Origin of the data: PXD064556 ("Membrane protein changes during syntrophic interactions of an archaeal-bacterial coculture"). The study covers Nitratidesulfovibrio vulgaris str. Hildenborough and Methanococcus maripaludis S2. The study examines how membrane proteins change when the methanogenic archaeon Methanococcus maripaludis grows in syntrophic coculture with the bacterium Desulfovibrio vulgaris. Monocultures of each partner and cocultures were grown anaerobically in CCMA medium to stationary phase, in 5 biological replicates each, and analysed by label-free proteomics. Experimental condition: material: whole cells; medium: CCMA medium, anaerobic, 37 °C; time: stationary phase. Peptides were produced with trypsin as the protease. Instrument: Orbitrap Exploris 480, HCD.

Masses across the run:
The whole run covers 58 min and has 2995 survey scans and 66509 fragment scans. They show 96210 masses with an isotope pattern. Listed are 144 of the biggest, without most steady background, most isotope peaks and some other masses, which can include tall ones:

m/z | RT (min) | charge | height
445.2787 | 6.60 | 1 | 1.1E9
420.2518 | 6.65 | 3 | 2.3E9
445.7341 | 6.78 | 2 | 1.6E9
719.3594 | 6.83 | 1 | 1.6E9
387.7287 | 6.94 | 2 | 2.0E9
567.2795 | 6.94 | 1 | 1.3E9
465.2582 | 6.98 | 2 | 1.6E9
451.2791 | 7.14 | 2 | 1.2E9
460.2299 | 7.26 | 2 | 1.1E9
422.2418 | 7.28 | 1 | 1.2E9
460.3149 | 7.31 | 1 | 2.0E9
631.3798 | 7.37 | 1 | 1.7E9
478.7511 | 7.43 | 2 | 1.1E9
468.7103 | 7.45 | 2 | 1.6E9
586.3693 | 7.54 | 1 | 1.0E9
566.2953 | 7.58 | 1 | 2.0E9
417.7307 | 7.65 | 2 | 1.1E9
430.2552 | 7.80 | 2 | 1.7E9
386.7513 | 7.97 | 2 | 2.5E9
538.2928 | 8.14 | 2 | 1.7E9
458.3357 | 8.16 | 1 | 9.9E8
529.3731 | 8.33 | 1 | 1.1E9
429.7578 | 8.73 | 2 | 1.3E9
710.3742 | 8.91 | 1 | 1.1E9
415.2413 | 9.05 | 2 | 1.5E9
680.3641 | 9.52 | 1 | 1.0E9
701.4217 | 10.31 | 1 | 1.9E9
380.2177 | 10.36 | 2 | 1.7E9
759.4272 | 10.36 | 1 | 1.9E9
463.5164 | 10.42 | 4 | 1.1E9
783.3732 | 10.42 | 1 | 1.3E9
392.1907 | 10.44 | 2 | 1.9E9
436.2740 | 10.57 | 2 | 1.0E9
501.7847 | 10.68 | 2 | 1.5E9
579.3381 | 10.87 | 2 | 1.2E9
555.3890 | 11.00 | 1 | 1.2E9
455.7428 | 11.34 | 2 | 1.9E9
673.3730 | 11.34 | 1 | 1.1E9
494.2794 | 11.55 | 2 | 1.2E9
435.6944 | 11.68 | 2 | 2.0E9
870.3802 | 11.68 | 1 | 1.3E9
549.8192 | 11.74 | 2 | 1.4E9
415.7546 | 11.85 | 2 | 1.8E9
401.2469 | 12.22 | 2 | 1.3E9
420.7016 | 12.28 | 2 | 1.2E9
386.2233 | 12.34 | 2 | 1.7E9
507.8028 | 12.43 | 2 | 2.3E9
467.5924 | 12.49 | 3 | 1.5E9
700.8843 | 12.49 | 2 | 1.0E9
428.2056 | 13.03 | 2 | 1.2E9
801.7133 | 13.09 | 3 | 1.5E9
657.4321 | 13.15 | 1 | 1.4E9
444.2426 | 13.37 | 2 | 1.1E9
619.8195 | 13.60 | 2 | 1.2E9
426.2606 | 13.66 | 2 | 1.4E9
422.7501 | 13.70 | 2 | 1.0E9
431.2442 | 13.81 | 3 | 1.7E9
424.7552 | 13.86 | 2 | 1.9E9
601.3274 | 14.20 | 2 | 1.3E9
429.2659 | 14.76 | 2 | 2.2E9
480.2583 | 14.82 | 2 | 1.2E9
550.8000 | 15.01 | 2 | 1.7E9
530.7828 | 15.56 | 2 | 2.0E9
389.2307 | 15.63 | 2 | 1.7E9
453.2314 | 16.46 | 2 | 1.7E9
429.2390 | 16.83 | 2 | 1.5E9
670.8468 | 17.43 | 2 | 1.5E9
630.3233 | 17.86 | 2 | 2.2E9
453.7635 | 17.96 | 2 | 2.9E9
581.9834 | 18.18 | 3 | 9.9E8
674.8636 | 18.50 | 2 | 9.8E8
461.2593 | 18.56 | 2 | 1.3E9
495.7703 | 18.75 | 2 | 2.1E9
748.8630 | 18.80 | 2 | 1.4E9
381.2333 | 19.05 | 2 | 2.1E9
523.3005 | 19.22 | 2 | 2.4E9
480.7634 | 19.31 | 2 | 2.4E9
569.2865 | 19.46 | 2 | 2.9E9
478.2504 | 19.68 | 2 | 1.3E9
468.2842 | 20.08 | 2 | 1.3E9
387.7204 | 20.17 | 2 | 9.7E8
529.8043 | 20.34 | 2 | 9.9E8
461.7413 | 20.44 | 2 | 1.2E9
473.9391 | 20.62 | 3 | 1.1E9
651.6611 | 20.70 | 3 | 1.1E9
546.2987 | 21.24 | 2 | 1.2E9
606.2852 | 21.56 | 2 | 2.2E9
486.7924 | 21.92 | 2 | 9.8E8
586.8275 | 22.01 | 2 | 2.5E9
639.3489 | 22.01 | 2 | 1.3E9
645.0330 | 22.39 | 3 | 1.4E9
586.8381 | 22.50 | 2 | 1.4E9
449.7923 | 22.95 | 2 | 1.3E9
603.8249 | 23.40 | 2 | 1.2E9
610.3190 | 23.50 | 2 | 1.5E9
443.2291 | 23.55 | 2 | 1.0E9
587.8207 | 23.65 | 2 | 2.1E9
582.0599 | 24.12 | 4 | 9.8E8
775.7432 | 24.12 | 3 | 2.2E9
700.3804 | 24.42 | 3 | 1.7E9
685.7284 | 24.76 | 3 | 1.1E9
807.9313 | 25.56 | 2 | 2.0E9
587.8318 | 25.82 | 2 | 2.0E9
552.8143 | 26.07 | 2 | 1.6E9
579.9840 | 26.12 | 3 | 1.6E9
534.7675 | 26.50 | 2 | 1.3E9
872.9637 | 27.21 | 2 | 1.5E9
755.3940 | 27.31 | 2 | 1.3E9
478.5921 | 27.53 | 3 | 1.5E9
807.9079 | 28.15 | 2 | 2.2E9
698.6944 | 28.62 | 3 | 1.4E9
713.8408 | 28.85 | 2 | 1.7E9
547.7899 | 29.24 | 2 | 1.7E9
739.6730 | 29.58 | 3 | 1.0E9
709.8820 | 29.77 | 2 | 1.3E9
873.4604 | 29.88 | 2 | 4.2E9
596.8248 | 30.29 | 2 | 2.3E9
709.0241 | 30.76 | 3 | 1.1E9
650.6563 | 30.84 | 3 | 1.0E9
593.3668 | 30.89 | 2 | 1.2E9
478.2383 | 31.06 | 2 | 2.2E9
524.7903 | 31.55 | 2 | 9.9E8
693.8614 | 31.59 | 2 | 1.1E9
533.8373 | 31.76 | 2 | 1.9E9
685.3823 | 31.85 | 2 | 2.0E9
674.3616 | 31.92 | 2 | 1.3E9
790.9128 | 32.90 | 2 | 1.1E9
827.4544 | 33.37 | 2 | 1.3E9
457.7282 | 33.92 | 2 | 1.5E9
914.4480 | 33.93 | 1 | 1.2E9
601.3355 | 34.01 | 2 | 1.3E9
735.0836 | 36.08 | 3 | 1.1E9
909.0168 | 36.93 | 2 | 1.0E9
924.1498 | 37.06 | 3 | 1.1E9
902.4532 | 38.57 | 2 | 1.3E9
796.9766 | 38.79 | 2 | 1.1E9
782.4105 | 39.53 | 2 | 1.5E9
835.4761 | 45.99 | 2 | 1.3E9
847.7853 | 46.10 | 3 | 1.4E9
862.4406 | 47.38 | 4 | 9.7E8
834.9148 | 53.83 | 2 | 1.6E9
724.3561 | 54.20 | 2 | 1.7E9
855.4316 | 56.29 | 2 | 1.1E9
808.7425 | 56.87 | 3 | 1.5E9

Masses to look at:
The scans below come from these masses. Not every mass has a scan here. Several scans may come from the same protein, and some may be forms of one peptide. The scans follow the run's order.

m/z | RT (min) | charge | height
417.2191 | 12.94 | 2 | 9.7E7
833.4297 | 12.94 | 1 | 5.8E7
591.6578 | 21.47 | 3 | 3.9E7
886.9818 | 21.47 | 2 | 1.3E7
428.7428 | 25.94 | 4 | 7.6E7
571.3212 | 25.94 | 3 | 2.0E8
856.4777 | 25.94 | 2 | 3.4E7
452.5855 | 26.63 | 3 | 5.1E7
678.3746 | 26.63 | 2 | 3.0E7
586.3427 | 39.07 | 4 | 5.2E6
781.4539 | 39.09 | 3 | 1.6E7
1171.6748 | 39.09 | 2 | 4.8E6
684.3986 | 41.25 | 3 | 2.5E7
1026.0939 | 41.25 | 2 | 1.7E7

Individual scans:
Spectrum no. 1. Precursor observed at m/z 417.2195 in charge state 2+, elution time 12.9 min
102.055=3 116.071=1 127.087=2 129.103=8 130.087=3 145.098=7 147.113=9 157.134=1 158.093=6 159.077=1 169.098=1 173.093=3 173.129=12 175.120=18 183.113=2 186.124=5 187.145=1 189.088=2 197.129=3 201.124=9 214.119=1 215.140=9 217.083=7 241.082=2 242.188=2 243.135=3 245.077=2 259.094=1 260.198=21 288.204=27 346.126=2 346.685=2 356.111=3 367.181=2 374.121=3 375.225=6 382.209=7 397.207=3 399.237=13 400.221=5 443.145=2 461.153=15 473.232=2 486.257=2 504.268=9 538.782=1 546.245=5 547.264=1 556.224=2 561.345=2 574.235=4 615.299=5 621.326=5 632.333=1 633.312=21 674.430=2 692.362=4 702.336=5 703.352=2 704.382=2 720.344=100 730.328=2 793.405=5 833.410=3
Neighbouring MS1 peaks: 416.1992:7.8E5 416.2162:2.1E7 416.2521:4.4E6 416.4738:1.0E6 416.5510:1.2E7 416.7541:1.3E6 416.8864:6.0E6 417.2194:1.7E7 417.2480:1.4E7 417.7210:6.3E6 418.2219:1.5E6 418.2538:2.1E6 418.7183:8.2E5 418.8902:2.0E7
Explained peaks: {"y1 +K": 147.113, "y2 +L": 260.198, "y3 +D": 375.225, "y4 +E": 504.268, "y5 +E": 633.312, "y6 +S": 720.344, "b2 +IS": 201.124, "b5 +EED": 574.235, "y1-H2O": 129.103, "y1-NH3": 130.087, "y2-H2O": 242.188, "y4-H2O": 486.257, "y5-H2O": 615.299, "y6-H2O": 702.336, "b2-H2O": 183.113, "b5-H2O": 556.224, "a2": 173.129, "a5": 546.245, "int. SE-CO": 189.088, "int. SE": 217.083, "int. EE-H2O": 241.082, "int. ED": 245.077, "int. EE": 259.094, "int. SEE": 346.126, "int. EED-H2O": 356.111, "int. EED": 374.121, "int. SEED": 461.153, "imm(E)": 102.055}
Top hit: ISEEDLK
Estimated confidence: firm
Protein: peptidylprolyl isomerase (slyD, Q6LZQ2, Methanococcus maripaludis)

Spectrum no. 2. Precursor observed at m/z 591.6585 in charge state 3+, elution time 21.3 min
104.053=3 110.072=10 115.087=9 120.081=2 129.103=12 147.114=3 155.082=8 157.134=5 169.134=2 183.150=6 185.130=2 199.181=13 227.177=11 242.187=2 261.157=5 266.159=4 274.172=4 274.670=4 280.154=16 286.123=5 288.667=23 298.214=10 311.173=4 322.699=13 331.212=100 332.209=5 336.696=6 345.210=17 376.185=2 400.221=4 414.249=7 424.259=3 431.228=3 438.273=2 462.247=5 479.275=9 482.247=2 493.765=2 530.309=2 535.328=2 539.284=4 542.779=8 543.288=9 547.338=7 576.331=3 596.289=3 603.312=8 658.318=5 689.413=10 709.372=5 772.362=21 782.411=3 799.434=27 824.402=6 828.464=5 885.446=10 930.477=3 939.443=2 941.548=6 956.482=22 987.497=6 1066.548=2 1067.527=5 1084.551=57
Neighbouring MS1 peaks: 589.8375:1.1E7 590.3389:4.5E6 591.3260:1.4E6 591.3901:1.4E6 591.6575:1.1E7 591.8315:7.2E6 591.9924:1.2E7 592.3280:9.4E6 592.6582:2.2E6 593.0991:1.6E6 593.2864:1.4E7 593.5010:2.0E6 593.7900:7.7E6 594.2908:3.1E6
Explained peaks: {"y1 +K": 147.114, "y2 +N": 261.157, "y3 +D": 376.185, "y5 +NI": 603.312, "y7 +PV": 799.434, "y7++": 400.221, "y8 +M": 930.477, "y9 +G": 987.497, "y10 +P": 1084.551, "y10++": 542.779, "b2 +HK": 266.159, "b4 +VN": 479.275, "b5 +P": 576.331, "b5++": 288.667, "b6 +I": 689.413, "b6++": 345.210, "y1-H2O": 129.103, "y7-NH3": 782.411, "y10-H2O": 1066.548, "y10-NH3": 1067.527, "b4-NH3": 462.247, "b5-NH3++": 280.154, "b6-NH3++": 336.696, "int. PG": 155.082, "int. PGM": 286.123, "int. VNP": 311.173, "int. VNPI": 424.259, "int. PGMPV": 482.247, "int. PVNID": 539.284, "int. PGMPVN": 596.289, "imm(M)": 104.053, "imm(H)": 110.072}
Top hit: HKVNPIPGMPVNIDNK
Estimated confidence: firm
Protein: peptidylprolyl isomerase (slyD, Q6LZQ2, Methanococcus maripaludis)
Probably mixed in: LLAINDEPAAR (2+, m/z 591.83): b2 227.177, b3 298.214, y4 414.249, y5 543.288, y6 658.318, y7 772.362, y8 885.446, y9 956.482

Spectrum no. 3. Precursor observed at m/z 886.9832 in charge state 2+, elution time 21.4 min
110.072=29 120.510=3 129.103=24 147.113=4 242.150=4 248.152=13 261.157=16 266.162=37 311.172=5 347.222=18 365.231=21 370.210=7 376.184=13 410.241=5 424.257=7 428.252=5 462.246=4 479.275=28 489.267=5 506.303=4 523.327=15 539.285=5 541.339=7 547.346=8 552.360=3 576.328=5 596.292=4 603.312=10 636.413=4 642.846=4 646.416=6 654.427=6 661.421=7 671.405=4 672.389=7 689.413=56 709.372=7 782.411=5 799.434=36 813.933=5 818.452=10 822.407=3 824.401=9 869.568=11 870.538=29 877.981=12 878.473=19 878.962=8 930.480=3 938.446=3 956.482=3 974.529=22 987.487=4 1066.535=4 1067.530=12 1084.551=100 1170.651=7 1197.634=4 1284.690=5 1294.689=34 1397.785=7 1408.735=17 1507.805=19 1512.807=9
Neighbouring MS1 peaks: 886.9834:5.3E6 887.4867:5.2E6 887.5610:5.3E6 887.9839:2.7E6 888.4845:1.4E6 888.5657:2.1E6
The same neutral mass as scan 2, at another charge and at about the same time. Shared peaks include that scan's b6, y1, y2, y3, y5, y7, y8 and y10.
Explained peaks: {"y1 +K": 147.113, "y2 +N": 261.157, "y3 +D": 376.184, "y4 +I": 489.267, "y5 +N": 603.312, "y7 +PV": 799.434, "y8 +M": 930.480, "y10 +PG": 1084.551, "y11 +I": 1197.634, "y12 +P": 1294.689, "y13 +N": 1408.735, "y14 +V": 1507.805, "y15++ +K": 818.452, "b2 +HK": 266.162, "b3 +V": 365.231, "b4 +N": 479.275, "b5 +P": 576.328, "b6 +I": 689.413, "b9 +PGM": 974.529, "b11 +PV": 1170.651, "b12 +N": 1284.690, "b12++": 642.846, "b13 +I": 1397.785, "b14 +D": 1512.807, "b15++ +N": 813.933, "y1-H2O": 129.103, "y7-NH3": 782.411, "y10-H2O": 1066.535, "y10-NH3": 1067.530, "b2-H2O": 248.152, "b3-H2O": 347.222, "b4-NH3": 462.246, "b6-H2O": 671.405, "b6-NH3": 672.389, "a6": 661.421, "parent-H2O++": 877.981, "parent-NH3++": 878.473, "int. VNP": 311.172, "int. VNPI": 424.257, "int. PVNID": 539.285, "int. PGMPVN": 596.292, "imm(H)": 110.072}
Top hit: HKVNPIPGMPVNIDNK
Estimated confidence: firm
Protein: peptidylprolyl isomerase (slyD, Q6LZQ2, Methanococcus maripaludis)

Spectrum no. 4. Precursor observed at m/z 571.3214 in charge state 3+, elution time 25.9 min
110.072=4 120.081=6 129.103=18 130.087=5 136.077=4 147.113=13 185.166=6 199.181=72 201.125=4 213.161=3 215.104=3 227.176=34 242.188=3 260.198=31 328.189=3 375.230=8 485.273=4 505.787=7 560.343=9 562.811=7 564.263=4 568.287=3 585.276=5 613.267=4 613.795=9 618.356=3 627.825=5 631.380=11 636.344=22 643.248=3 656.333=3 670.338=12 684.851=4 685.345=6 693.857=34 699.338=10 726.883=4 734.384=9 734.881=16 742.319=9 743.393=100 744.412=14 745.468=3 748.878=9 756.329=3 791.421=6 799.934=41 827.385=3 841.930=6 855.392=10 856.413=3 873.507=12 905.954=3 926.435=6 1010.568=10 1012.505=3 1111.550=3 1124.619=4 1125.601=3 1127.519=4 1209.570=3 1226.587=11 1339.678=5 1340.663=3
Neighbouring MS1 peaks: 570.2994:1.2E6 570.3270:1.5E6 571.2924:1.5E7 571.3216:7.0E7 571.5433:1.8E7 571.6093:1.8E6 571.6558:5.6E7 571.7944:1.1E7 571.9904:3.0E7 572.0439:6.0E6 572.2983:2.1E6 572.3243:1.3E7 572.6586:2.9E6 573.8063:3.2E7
Explained peaks: {"y1 +K": 147.113, "y2 +L": 260.198, "y5 +GKD": 560.343, "y6 +A": 631.380, "y8 +EL": 873.507, "y9 +H": 1010.568, "y9++": 505.787, "y10 +N": 1124.619, "y10++": 562.811, "y11++ +F": 636.344, "y12++ +D": 693.857, "y13++ +V": 743.393, "y14++ +L": 799.934, "b2 +IL": 227.176, "b13++": 726.883, "y1-H2O": 129.103, "y1-NH3": 130.087, "y2-H2O": 242.188, "y11-NH3++": 627.825, "y12-H2O++": 684.851, "y13-H2O++": 734.384, "y13-NH3++": 734.881, "y14-NH3++": 791.421, "a2": 199.181, "int. LV-CO": 185.166, "int. LV": 213.161, "int. VD": 215.104, "int. LVD": 328.189, "imm(H)": 110.072, "imm(F)": 120.081}
Top hit: ILVDFNHELAGKDLK
Estimated confidence: firm
Protein: peptidylprolyl isomerase (slyD, Q6LZQ2, Methanococcus maripaludis)

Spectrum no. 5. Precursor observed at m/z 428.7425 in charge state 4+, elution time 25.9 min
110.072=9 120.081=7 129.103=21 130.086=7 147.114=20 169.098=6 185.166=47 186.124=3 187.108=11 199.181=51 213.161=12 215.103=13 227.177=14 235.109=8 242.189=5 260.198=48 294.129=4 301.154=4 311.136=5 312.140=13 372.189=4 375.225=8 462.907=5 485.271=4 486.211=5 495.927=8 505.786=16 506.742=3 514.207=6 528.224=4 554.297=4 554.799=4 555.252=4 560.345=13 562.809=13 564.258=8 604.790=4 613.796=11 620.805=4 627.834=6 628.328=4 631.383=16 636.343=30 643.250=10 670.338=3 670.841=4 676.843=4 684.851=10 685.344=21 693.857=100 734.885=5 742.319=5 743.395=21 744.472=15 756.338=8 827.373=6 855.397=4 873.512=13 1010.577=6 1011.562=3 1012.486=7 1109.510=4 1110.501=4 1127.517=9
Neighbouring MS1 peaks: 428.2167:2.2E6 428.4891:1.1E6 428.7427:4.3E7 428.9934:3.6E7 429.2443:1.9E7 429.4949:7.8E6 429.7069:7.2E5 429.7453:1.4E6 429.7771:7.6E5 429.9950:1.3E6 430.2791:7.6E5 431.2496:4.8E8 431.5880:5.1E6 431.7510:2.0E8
Same neutral mass as scan 4, at another charge and at about the same time. The peaks in common include scan 4's y6, y8, y9, y9++, y10++, y11++, y12++ and y13++.
Explained peaks: {"y1 +K": 147.114, "y2 +L": 260.198, "y3 +D": 375.225, "y5 +GK": 560.345, "y6 +A": 631.383, "y7 +L": 744.472, "y8 +E": 873.512, "y9 +H": 1010.577, "y9++": 505.786, "y10++ +N": 562.809, "y11++ +F": 636.343, "y12++ +D": 693.857, "y12+++": 462.907, "y13++ +V": 743.395, "y13+++": 495.927, "b2 +IL": 227.177, "y1-H2O": 129.103, "y1-NH3": 130.086, "y2-H2O": 242.189, "y10-NH3++": 554.297, "y11-NH3++": 627.834, "y12-H2O++": 684.851, "y13-NH3++": 734.885, "a2": 199.181, "int. LV-CO": 185.166, "int. GK": 186.124, "int. VD-CO": 187.108, "int. LV": 213.161, "int. VD": 215.103, "int. GKD": 301.154, "int. AGKD": 372.189, "int. DFNH": 514.207, "int. FNHE": 528.224, "imm(H)": 110.072, "imm(F)": 120.081, "y10-NH3++ iso1": 554.799}
Top hit: ILVDFNHELAGKDLK
Estimated confidence: firm
Protein: peptidylprolyl isomerase (slyD, Q6LZQ2, Methanococcus maripaludis)

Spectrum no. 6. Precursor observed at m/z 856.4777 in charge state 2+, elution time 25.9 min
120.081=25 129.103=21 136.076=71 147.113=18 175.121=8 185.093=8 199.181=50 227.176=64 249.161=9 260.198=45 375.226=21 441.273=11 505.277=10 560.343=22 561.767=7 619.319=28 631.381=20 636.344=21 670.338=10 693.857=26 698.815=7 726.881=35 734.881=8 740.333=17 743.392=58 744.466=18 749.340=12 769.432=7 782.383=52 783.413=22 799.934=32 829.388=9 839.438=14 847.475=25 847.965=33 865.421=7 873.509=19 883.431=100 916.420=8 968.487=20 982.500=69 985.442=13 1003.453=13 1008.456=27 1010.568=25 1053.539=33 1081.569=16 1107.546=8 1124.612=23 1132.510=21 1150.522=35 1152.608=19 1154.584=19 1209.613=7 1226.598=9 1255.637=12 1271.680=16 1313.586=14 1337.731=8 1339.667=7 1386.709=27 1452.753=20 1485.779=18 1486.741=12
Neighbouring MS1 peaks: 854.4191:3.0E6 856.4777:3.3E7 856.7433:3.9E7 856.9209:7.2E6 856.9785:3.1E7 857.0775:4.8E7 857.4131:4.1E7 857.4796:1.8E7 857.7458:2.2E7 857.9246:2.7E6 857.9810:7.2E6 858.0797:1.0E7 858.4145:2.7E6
Same neutral mass as scan 5, at another charge and at about the same time. Shared peaks include scan 5's y5, y6, y7, y8, y9, y11++, y12++ and y13++.
Explained peaks: {"y1 +K": 147.113, "y2 +L": 260.198, "y3 +D": 375.226, "y5 +GK": 560.343, "y6 +A": 631.381, "y7 +L": 744.466, "y8 +E": 873.509, "y9 +H": 1010.568, "y10 +N": 1124.612, "y11 +F": 1271.680, "y11++": 636.344, "y12 +D": 1386.709, "y12++": 693.857, "y13 +V": 1485.779, "y13++": 743.392, "y14++ +L": 799.934, "b2 +IL": 227.176, "b4 +VD": 441.273, "b7 +FNH": 839.438, "b8 +E": 968.487, "b9 +L": 1081.569, "b10 +A": 1152.608, "b12 +GK": 1337.731, "b13 +D": 1452.753, "b13++": 726.881, "y1-H2O": 129.103, "y13-NH3++": 734.881, "a2": 199.181, "parent-H2O++": 847.475, "parent-NH3++": 847.965, "imm(F)": 120.081}
Top hit: ILVDFNHELAGKDLK
Estimated confidence: firm
Protein: peptidylprolyl isomerase (slyD, Q6LZQ2, Methanococcus maripaludis)
Probably mixed in: YLSAHEQSSFYTTAVTYNTQTR (3+, m/z 856.74): y1 175.121, y4 505.277, y5 619.319, y6 782.383, b7 829.388, y7 883.431, b8 916.420, y8 982.500, b9 1003.453, y9 1053.539, b10 1150.522, y10 1154.584, y11 1255.637, b11 1313.586

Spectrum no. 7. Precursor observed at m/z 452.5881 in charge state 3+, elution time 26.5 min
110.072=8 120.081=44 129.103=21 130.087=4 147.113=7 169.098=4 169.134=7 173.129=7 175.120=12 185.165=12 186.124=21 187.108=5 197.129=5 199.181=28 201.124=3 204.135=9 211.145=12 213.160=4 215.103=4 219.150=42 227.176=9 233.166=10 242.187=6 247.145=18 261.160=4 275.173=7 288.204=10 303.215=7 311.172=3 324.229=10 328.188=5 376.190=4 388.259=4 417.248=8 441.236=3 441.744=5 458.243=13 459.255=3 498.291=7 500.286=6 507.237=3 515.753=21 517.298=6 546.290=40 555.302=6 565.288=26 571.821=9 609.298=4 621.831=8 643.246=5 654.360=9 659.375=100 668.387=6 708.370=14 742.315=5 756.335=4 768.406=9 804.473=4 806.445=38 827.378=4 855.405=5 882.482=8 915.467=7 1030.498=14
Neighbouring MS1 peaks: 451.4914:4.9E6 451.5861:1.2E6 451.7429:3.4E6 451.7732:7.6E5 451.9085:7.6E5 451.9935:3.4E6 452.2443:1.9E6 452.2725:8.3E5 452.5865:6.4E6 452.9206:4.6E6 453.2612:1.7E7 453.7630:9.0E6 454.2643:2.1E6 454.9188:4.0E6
Against scan 6, the neutral mass is about 356.20 Da lighter. The peaks in common include that scan's b2 and y1. Shifted by that mass: scan 6's y7 to 388.259 (y4 here), y8 to 517.298 (y5 here), y9 to 654.360 (y6 here), y10 to 768.406 (y7 here), y11 to 915.467 (y8 here).
Explained peaks: {"y1 +K": 147.113, "y2 +G": 204.135, "y3 +A": 275.173, "y4 +L": 388.259, "y5 +E": 517.298, "y6 +H": 654.360, "y7 +N": 768.406, "y8 +F": 915.467, "y8++": 458.243, "y9 +D": 1030.498, "y9++": 515.753, "y10++ +V": 565.288, "y11++ +L": 621.831, "b2 +IL": 227.176, "y1-H2O": 129.103, "y1-NH3": 130.087, "y2-H2O": 186.124, "y2-NH3": 187.108, "y7-NH3++": 376.190, "y9-NH3++": 507.237, "a2": 199.181, "int. LVD": 328.188, "imm(H)": 110.072, "imm(F)": 120.081}
Top hit: ILVDFNHELAGK
Estimated confidence: good
Protein: peptidylprolyl isomerase (slyD, Q6LZQ2, Methanococcus maripaludis)
Probably mixed in: VFIEELR (2+, m/z 453.26): y1 175.120, b2 247.145, y2 288.204, y3 417.248, y4 546.290, y5 659.375, y6 806.445

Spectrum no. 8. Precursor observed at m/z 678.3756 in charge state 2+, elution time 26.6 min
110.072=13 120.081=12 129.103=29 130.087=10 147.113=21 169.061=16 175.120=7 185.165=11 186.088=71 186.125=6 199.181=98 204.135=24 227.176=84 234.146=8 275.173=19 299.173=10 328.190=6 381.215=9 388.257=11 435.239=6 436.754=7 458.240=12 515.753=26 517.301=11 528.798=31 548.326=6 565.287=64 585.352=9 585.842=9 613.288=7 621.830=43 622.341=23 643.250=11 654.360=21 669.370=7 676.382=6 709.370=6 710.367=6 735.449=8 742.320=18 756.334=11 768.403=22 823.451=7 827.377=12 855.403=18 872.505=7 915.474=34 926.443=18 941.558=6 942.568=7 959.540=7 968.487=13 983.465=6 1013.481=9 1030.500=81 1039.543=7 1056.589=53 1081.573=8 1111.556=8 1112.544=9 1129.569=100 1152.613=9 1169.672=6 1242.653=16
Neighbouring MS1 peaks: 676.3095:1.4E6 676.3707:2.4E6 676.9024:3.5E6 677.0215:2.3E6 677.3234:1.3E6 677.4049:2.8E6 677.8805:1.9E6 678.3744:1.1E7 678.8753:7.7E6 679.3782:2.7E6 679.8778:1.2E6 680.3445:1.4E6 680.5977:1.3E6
The same neutral mass as scan 7, at another charge and at about the same time. Shared peaks include that scan's y6, y7, y8, y8++, y9, y9++, y10++ and y11++.
Explained peaks: {"y1 +K": 147.113, "y2 +G": 204.135, "y3 +A": 275.173, "y4 +L": 388.257, "y5 +E": 517.301, "y6 +H": 654.360, "y7 +N": 768.403, "y8 +F": 915.474, "y8++": 458.240, "y9 +D": 1030.500, "y9++": 515.753, "y10 +V": 1129.569, "y10++": 565.287, "y11 +L": 1242.653, "y11++": 621.830, "b2 +IL": 227.176, "b8": 968.487, "b9 +L": 1081.573, "b10 +A": 1152.613, "y1-H2O": 129.103, "y1-NH3": 130.087, "y2-H2O": 186.125, "y9-NH3": 1013.481, "y10-H2O": 1111.556, "y10-NH3": 1112.544, "a2": 199.181, "parent-H2O++": 669.370, "int. LVD": 328.190, "imm(H)": 110.072, "imm(F)": 120.081}
Top hit: ILVDFNHELAGK
Estimated confidence: firm
Protein: peptidylprolyl isomerase (slyD, Q6LZQ2, Methanococcus maripaludis)

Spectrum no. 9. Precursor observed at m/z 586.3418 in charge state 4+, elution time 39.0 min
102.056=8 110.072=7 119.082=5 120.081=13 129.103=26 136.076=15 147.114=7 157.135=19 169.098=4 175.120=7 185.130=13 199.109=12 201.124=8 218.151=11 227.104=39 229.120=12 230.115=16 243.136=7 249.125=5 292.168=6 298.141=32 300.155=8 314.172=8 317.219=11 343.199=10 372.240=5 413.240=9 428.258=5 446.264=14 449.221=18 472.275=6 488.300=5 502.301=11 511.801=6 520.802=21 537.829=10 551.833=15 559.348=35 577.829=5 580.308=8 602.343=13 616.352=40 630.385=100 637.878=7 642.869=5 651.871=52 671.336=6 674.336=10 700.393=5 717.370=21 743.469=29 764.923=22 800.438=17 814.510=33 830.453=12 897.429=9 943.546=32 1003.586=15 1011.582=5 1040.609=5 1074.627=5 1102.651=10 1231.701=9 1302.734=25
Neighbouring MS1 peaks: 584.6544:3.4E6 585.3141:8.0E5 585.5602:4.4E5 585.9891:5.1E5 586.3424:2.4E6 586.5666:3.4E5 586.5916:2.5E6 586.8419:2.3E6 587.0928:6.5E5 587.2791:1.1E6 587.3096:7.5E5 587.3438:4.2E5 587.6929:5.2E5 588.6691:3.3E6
Explained peaks: {"y1 +K": 147.114, "y2 +A": 218.151, "y3 +V": 317.219, "y4 +E": 446.264, "y5 +L": 559.348, "y6 +A": 630.385, "y7 +I": 743.469, "y7++": 372.240, "y8 +A": 814.510, "y9 +E": 943.546, "y9++": 472.275, "y10 +P": 1040.609, "y10++": 520.802, "b2 +YK": 292.168, "b8": 1003.586, "b8++": 502.301, "b9 +V": 1102.651, "b9++": 551.833, "b10 +E": 1231.701, "b10++": 616.352, "b11 +A": 1302.734, "b11++": 651.871, "b12++ +P": 700.393, "b13++ +E": 764.923, "b14++ +A": 800.438, "y1-H2O": 129.103, "y2-NH3": 201.124, "y4-H2O": 428.258, "y10-H2O++": 511.801, "b11-H2O++": 642.869, "int. AI-CO": 157.135, "int. AP": 169.098, "int. AI": 185.130, "int. PE-CO": 199.109, "int. PE": 227.104, "int. EV": 229.120, "int. IE": 243.136, "int. EAP": 298.141, "int. VEA": 300.155, "int. EAI": 314.172, "int. ALEV": 413.240, "imm(E)": 102.056, "imm(Y)": 136.076}
Top hit: YKLKIEEVVEAPEAIALEVAK
Estimated confidence: firm
Protein: peptidylprolyl isomerase (slyD, Q6LZQ2, Methanococcus maripaludis)

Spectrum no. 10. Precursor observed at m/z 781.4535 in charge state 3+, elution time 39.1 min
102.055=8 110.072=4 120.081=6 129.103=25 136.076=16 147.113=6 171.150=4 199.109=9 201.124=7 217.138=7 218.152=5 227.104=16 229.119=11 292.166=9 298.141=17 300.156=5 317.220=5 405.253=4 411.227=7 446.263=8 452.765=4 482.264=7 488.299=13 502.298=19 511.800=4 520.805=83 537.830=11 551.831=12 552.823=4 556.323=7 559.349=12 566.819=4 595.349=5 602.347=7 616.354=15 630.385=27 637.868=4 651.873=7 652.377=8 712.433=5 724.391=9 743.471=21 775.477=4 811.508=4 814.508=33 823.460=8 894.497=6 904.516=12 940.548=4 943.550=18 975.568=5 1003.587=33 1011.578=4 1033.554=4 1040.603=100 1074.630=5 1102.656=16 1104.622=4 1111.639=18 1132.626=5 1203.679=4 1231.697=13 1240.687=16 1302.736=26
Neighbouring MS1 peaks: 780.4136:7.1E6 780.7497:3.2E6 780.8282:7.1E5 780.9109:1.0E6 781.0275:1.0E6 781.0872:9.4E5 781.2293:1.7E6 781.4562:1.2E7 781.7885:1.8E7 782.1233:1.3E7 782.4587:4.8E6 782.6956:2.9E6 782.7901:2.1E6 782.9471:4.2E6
The same neutral mass as scan 9, in a different charge state and at about the same time. The peaks in common include scan 9's y4, y5, y6, y7, y8, y9, y10 and y10++.
Explained peaks: {"y1 +K": 147.113, "y2 +A": 218.152, "y3 +V": 317.220, "y4 +E": 446.263, "y5 +L": 559.349, "y6 +A": 630.385, "y7 +I": 743.471, "y8 +A": 814.508, "y9 +E": 943.550, "y10 +P": 1040.603, "y10++": 520.805, "y11 +A": 1111.639, "y11++": 556.323, "y12 +E": 1240.687, "b2 +YK": 292.166, "b3 +L": 405.253, "b6 +KIE": 775.477, "b7 +E": 904.516, "b7++": 452.765, "b8 +V": 1003.587, "b8++": 502.298, "b9 +V": 1102.656, "b9++": 551.831, "b10 +E": 1231.697, "b10++": 616.354, "b11 +A": 1302.736, "b11++": 651.873, "y1-H2O": 129.103, "y2-NH3": 201.124, "y10-H2O++": 511.800, "int. PE-CO": 199.109, "int. PE": 227.104, "int. EV": 229.119, "int. EAP": 298.141, "int. VEA": 300.156, "int. PEAI": 411.227, "int. PEAIA": 482.264, "int. PEAIAL": 595.349, "imm(E)": 102.055, "imm(Y)": 136.076, "b11++ iso1": 652.377}
Top hit: YKLKIEEVVEAPEAIALEVAK
Estimated confidence: firm
Protein: peptidylprolyl isomerase (slyD, Q6LZQ2, Methanococcus maripaludis)

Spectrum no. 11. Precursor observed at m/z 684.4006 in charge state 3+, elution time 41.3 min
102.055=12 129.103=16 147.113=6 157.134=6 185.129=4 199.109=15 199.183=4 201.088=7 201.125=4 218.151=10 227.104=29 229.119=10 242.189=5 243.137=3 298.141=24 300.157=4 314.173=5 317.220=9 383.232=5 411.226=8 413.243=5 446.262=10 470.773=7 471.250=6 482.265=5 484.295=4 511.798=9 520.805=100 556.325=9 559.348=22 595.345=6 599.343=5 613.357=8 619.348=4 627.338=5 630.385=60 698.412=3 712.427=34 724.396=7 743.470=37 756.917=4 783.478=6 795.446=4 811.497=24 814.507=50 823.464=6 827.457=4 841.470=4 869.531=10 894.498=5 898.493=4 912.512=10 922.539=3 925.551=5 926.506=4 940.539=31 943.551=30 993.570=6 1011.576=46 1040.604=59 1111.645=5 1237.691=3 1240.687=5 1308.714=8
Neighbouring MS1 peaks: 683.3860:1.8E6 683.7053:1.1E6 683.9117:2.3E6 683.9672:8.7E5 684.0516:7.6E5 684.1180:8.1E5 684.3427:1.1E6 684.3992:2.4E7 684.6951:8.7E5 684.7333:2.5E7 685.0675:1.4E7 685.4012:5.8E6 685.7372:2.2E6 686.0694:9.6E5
Compared with scan 9, this peptide measures about 291.16 Da lighter. Recurring here: scan 9's y4, y5, y6, y7, y8, y9, y10 and y10++. Shifted by that mass, divided by the ion's charge: that scan's b8 to 712.427 (b6 here), b9 to 811.497 (b7 here), b10 to 940.539 (b8 here), b10++ to 470.773 (b8++ here), b11 to 1011.576 (b9 here).
Explained peaks: {"y1 +K": 147.113, "y2 +A": 218.151, "y3 +V": 317.220, "y4 +E": 446.262, "y5 +L": 559.348, "y6 +A": 630.385, "y7 +I": 743.470, "y8 +A": 814.507, "y9 +E": 943.551, "y10 +P": 1040.604, "y10++": 520.805, "y11 +A": 1111.645, "y11++": 556.325, "y12 +E": 1240.687, "b2 +LK": 242.189, "b5 +IEE": 613.357, "b6 +V": 712.427, "b7 +V": 811.497, "b8 +E": 940.539, "b8++": 470.773, "b9 +A": 1011.576, "b12 +PEA": 1308.714, "y1-H2O": 129.103, "y2-NH3": 201.125, "y10-H2O++": 511.798, "b5-H2O": 595.345, "b9-H2O": 993.570, "int. AI-CO": 157.134, "int. AI": 185.129, "int. PE-CO": 199.109, "int. EA": 201.088, "int. PE": 227.104, "int. EV": 229.119, "int. IE": 243.137, "int. EAP": 298.141, "int. VEA": 300.157, "int. EAI": 314.173, "int. PEAI": 411.226, "int. ALEV": 413.243, "int. IEEV": 471.250, "int. PEAIA": 482.265, "imm(E)": 102.055}
Top hit: LKIEEVVEAPEAIALEVAK
Estimated confidence: firm
Protein: peptidylprolyl isomerase (slyD, Q6LZQ2, Methanococcus maripaludis)

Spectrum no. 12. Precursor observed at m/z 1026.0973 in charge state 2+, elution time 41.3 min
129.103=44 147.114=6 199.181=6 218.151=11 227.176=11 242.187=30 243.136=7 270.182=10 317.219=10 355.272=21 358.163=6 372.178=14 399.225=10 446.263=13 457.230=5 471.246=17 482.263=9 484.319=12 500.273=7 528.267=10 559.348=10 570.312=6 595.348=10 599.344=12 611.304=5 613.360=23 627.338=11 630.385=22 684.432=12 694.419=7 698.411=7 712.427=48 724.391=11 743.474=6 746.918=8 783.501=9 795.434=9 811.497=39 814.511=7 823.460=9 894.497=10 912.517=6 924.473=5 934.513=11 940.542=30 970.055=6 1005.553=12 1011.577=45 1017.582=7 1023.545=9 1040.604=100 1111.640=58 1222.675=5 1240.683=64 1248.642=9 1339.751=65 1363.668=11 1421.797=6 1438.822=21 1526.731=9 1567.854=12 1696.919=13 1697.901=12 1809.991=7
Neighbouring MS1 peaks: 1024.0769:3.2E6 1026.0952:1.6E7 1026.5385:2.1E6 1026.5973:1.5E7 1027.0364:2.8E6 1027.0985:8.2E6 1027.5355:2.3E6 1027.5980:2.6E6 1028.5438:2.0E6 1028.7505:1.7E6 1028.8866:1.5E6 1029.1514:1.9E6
Same neutral mass as scan 11, at another charge and at about the same time. Shared peaks include that scan's y4, y5, y6, y7, y8, y10, y11 and y12.
Explained peaks: {"y1 +K": 147.114, "y2 +A": 218.151, "y3 +V": 317.219, "y4 +E": 446.263, "y5 +L": 559.348, "y6 +A": 630.385, "y7 +I": 743.474, "y8 +A": 814.511, "y10 +PE": 1040.604, "y11 +A": 1111.640, "y12 +E": 1240.683, "y13 +V": 1339.751, "y14 +V": 1438.822, "y15 +E": 1567.854, "y16 +E": 1696.919, "y17 +I": 1809.991, "b2 +LK": 242.187, "b3 +I": 355.272, "b4 +E": 484.319, "b5 +E": 613.360, "b6 +V": 712.427, "b7 +V": 811.497, "b8 +E": 940.542, "b9 +A": 1011.577, "b13": 1421.797, "b14++ +A": 746.918, "y1-H2O": 129.103, "y12-H2O": 1222.675, "b5-H2O": 595.348, "b6-H2O": 694.419, "a6": 684.432, "a7": 783.501, "parent-NH3++": 1017.582, "int. IE": 243.136, "int. EEV": 358.163, "int. IEE": 372.178, "int. VVEA": 399.225, "int. EEVV": 457.230, "int. IEEV": 471.246, "int. PEAIA": 482.263, "int. KIEE": 500.273}
Top hit: LKIEEVVEAPEAIALEVAK
Estimated confidence: firm
Protein: peptidylprolyl isomerase (slyD, Q6LZQ2, Methanococcus maripaludis)
Probably mixed in: LIIWYDNEAGFTNQLVR (2+, m/z 1026.54): b2 227.176, y8 934.513, y9 1005.553, y11 1248.642, y12 1363.668, y13 1526.731

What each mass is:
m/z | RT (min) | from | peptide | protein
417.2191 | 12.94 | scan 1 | ISEEDLK | slyD
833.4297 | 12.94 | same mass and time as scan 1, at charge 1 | ISEEDLK | slyD
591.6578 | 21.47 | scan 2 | HKVNPIPGMPVNIDNK | slyD
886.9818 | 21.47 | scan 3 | HKVNPIPGMPVNIDNK | slyD
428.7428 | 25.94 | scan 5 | ILVDFNHELAGKDLK | slyD
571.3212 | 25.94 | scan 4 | ILVDFNHELAGKDLK | slyD
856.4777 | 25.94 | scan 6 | ILVDFNHELAGKDLK | slyD
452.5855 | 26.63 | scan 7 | ILVDFNHELAGK | slyD
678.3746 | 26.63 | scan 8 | ILVDFNHELAGK | slyD
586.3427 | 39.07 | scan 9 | YKLKIEEVVEAPEAIALEVAK | slyD
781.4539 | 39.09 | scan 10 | YKLKIEEVVEAPEAIALEVAK | slyD
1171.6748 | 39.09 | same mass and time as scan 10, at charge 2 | YKLKIEEVVEAPEAIALEVAK | slyD
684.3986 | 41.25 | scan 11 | LKIEEVVEAPEAIALEVAK | slyD
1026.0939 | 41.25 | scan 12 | LKIEEVVEAPEAIALEVAK | slyD

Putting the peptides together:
- Scans 1, 2, 3, 4, 5, 6, 7, 8, 9, 10, 11 and 12: 6 peptides of peptidylprolyl isomerase (slyD, Q6LZQ2, Methanococcus maripaludis). These scans cover residues 98-113, 125-160 and 166-172 of its 228 residues.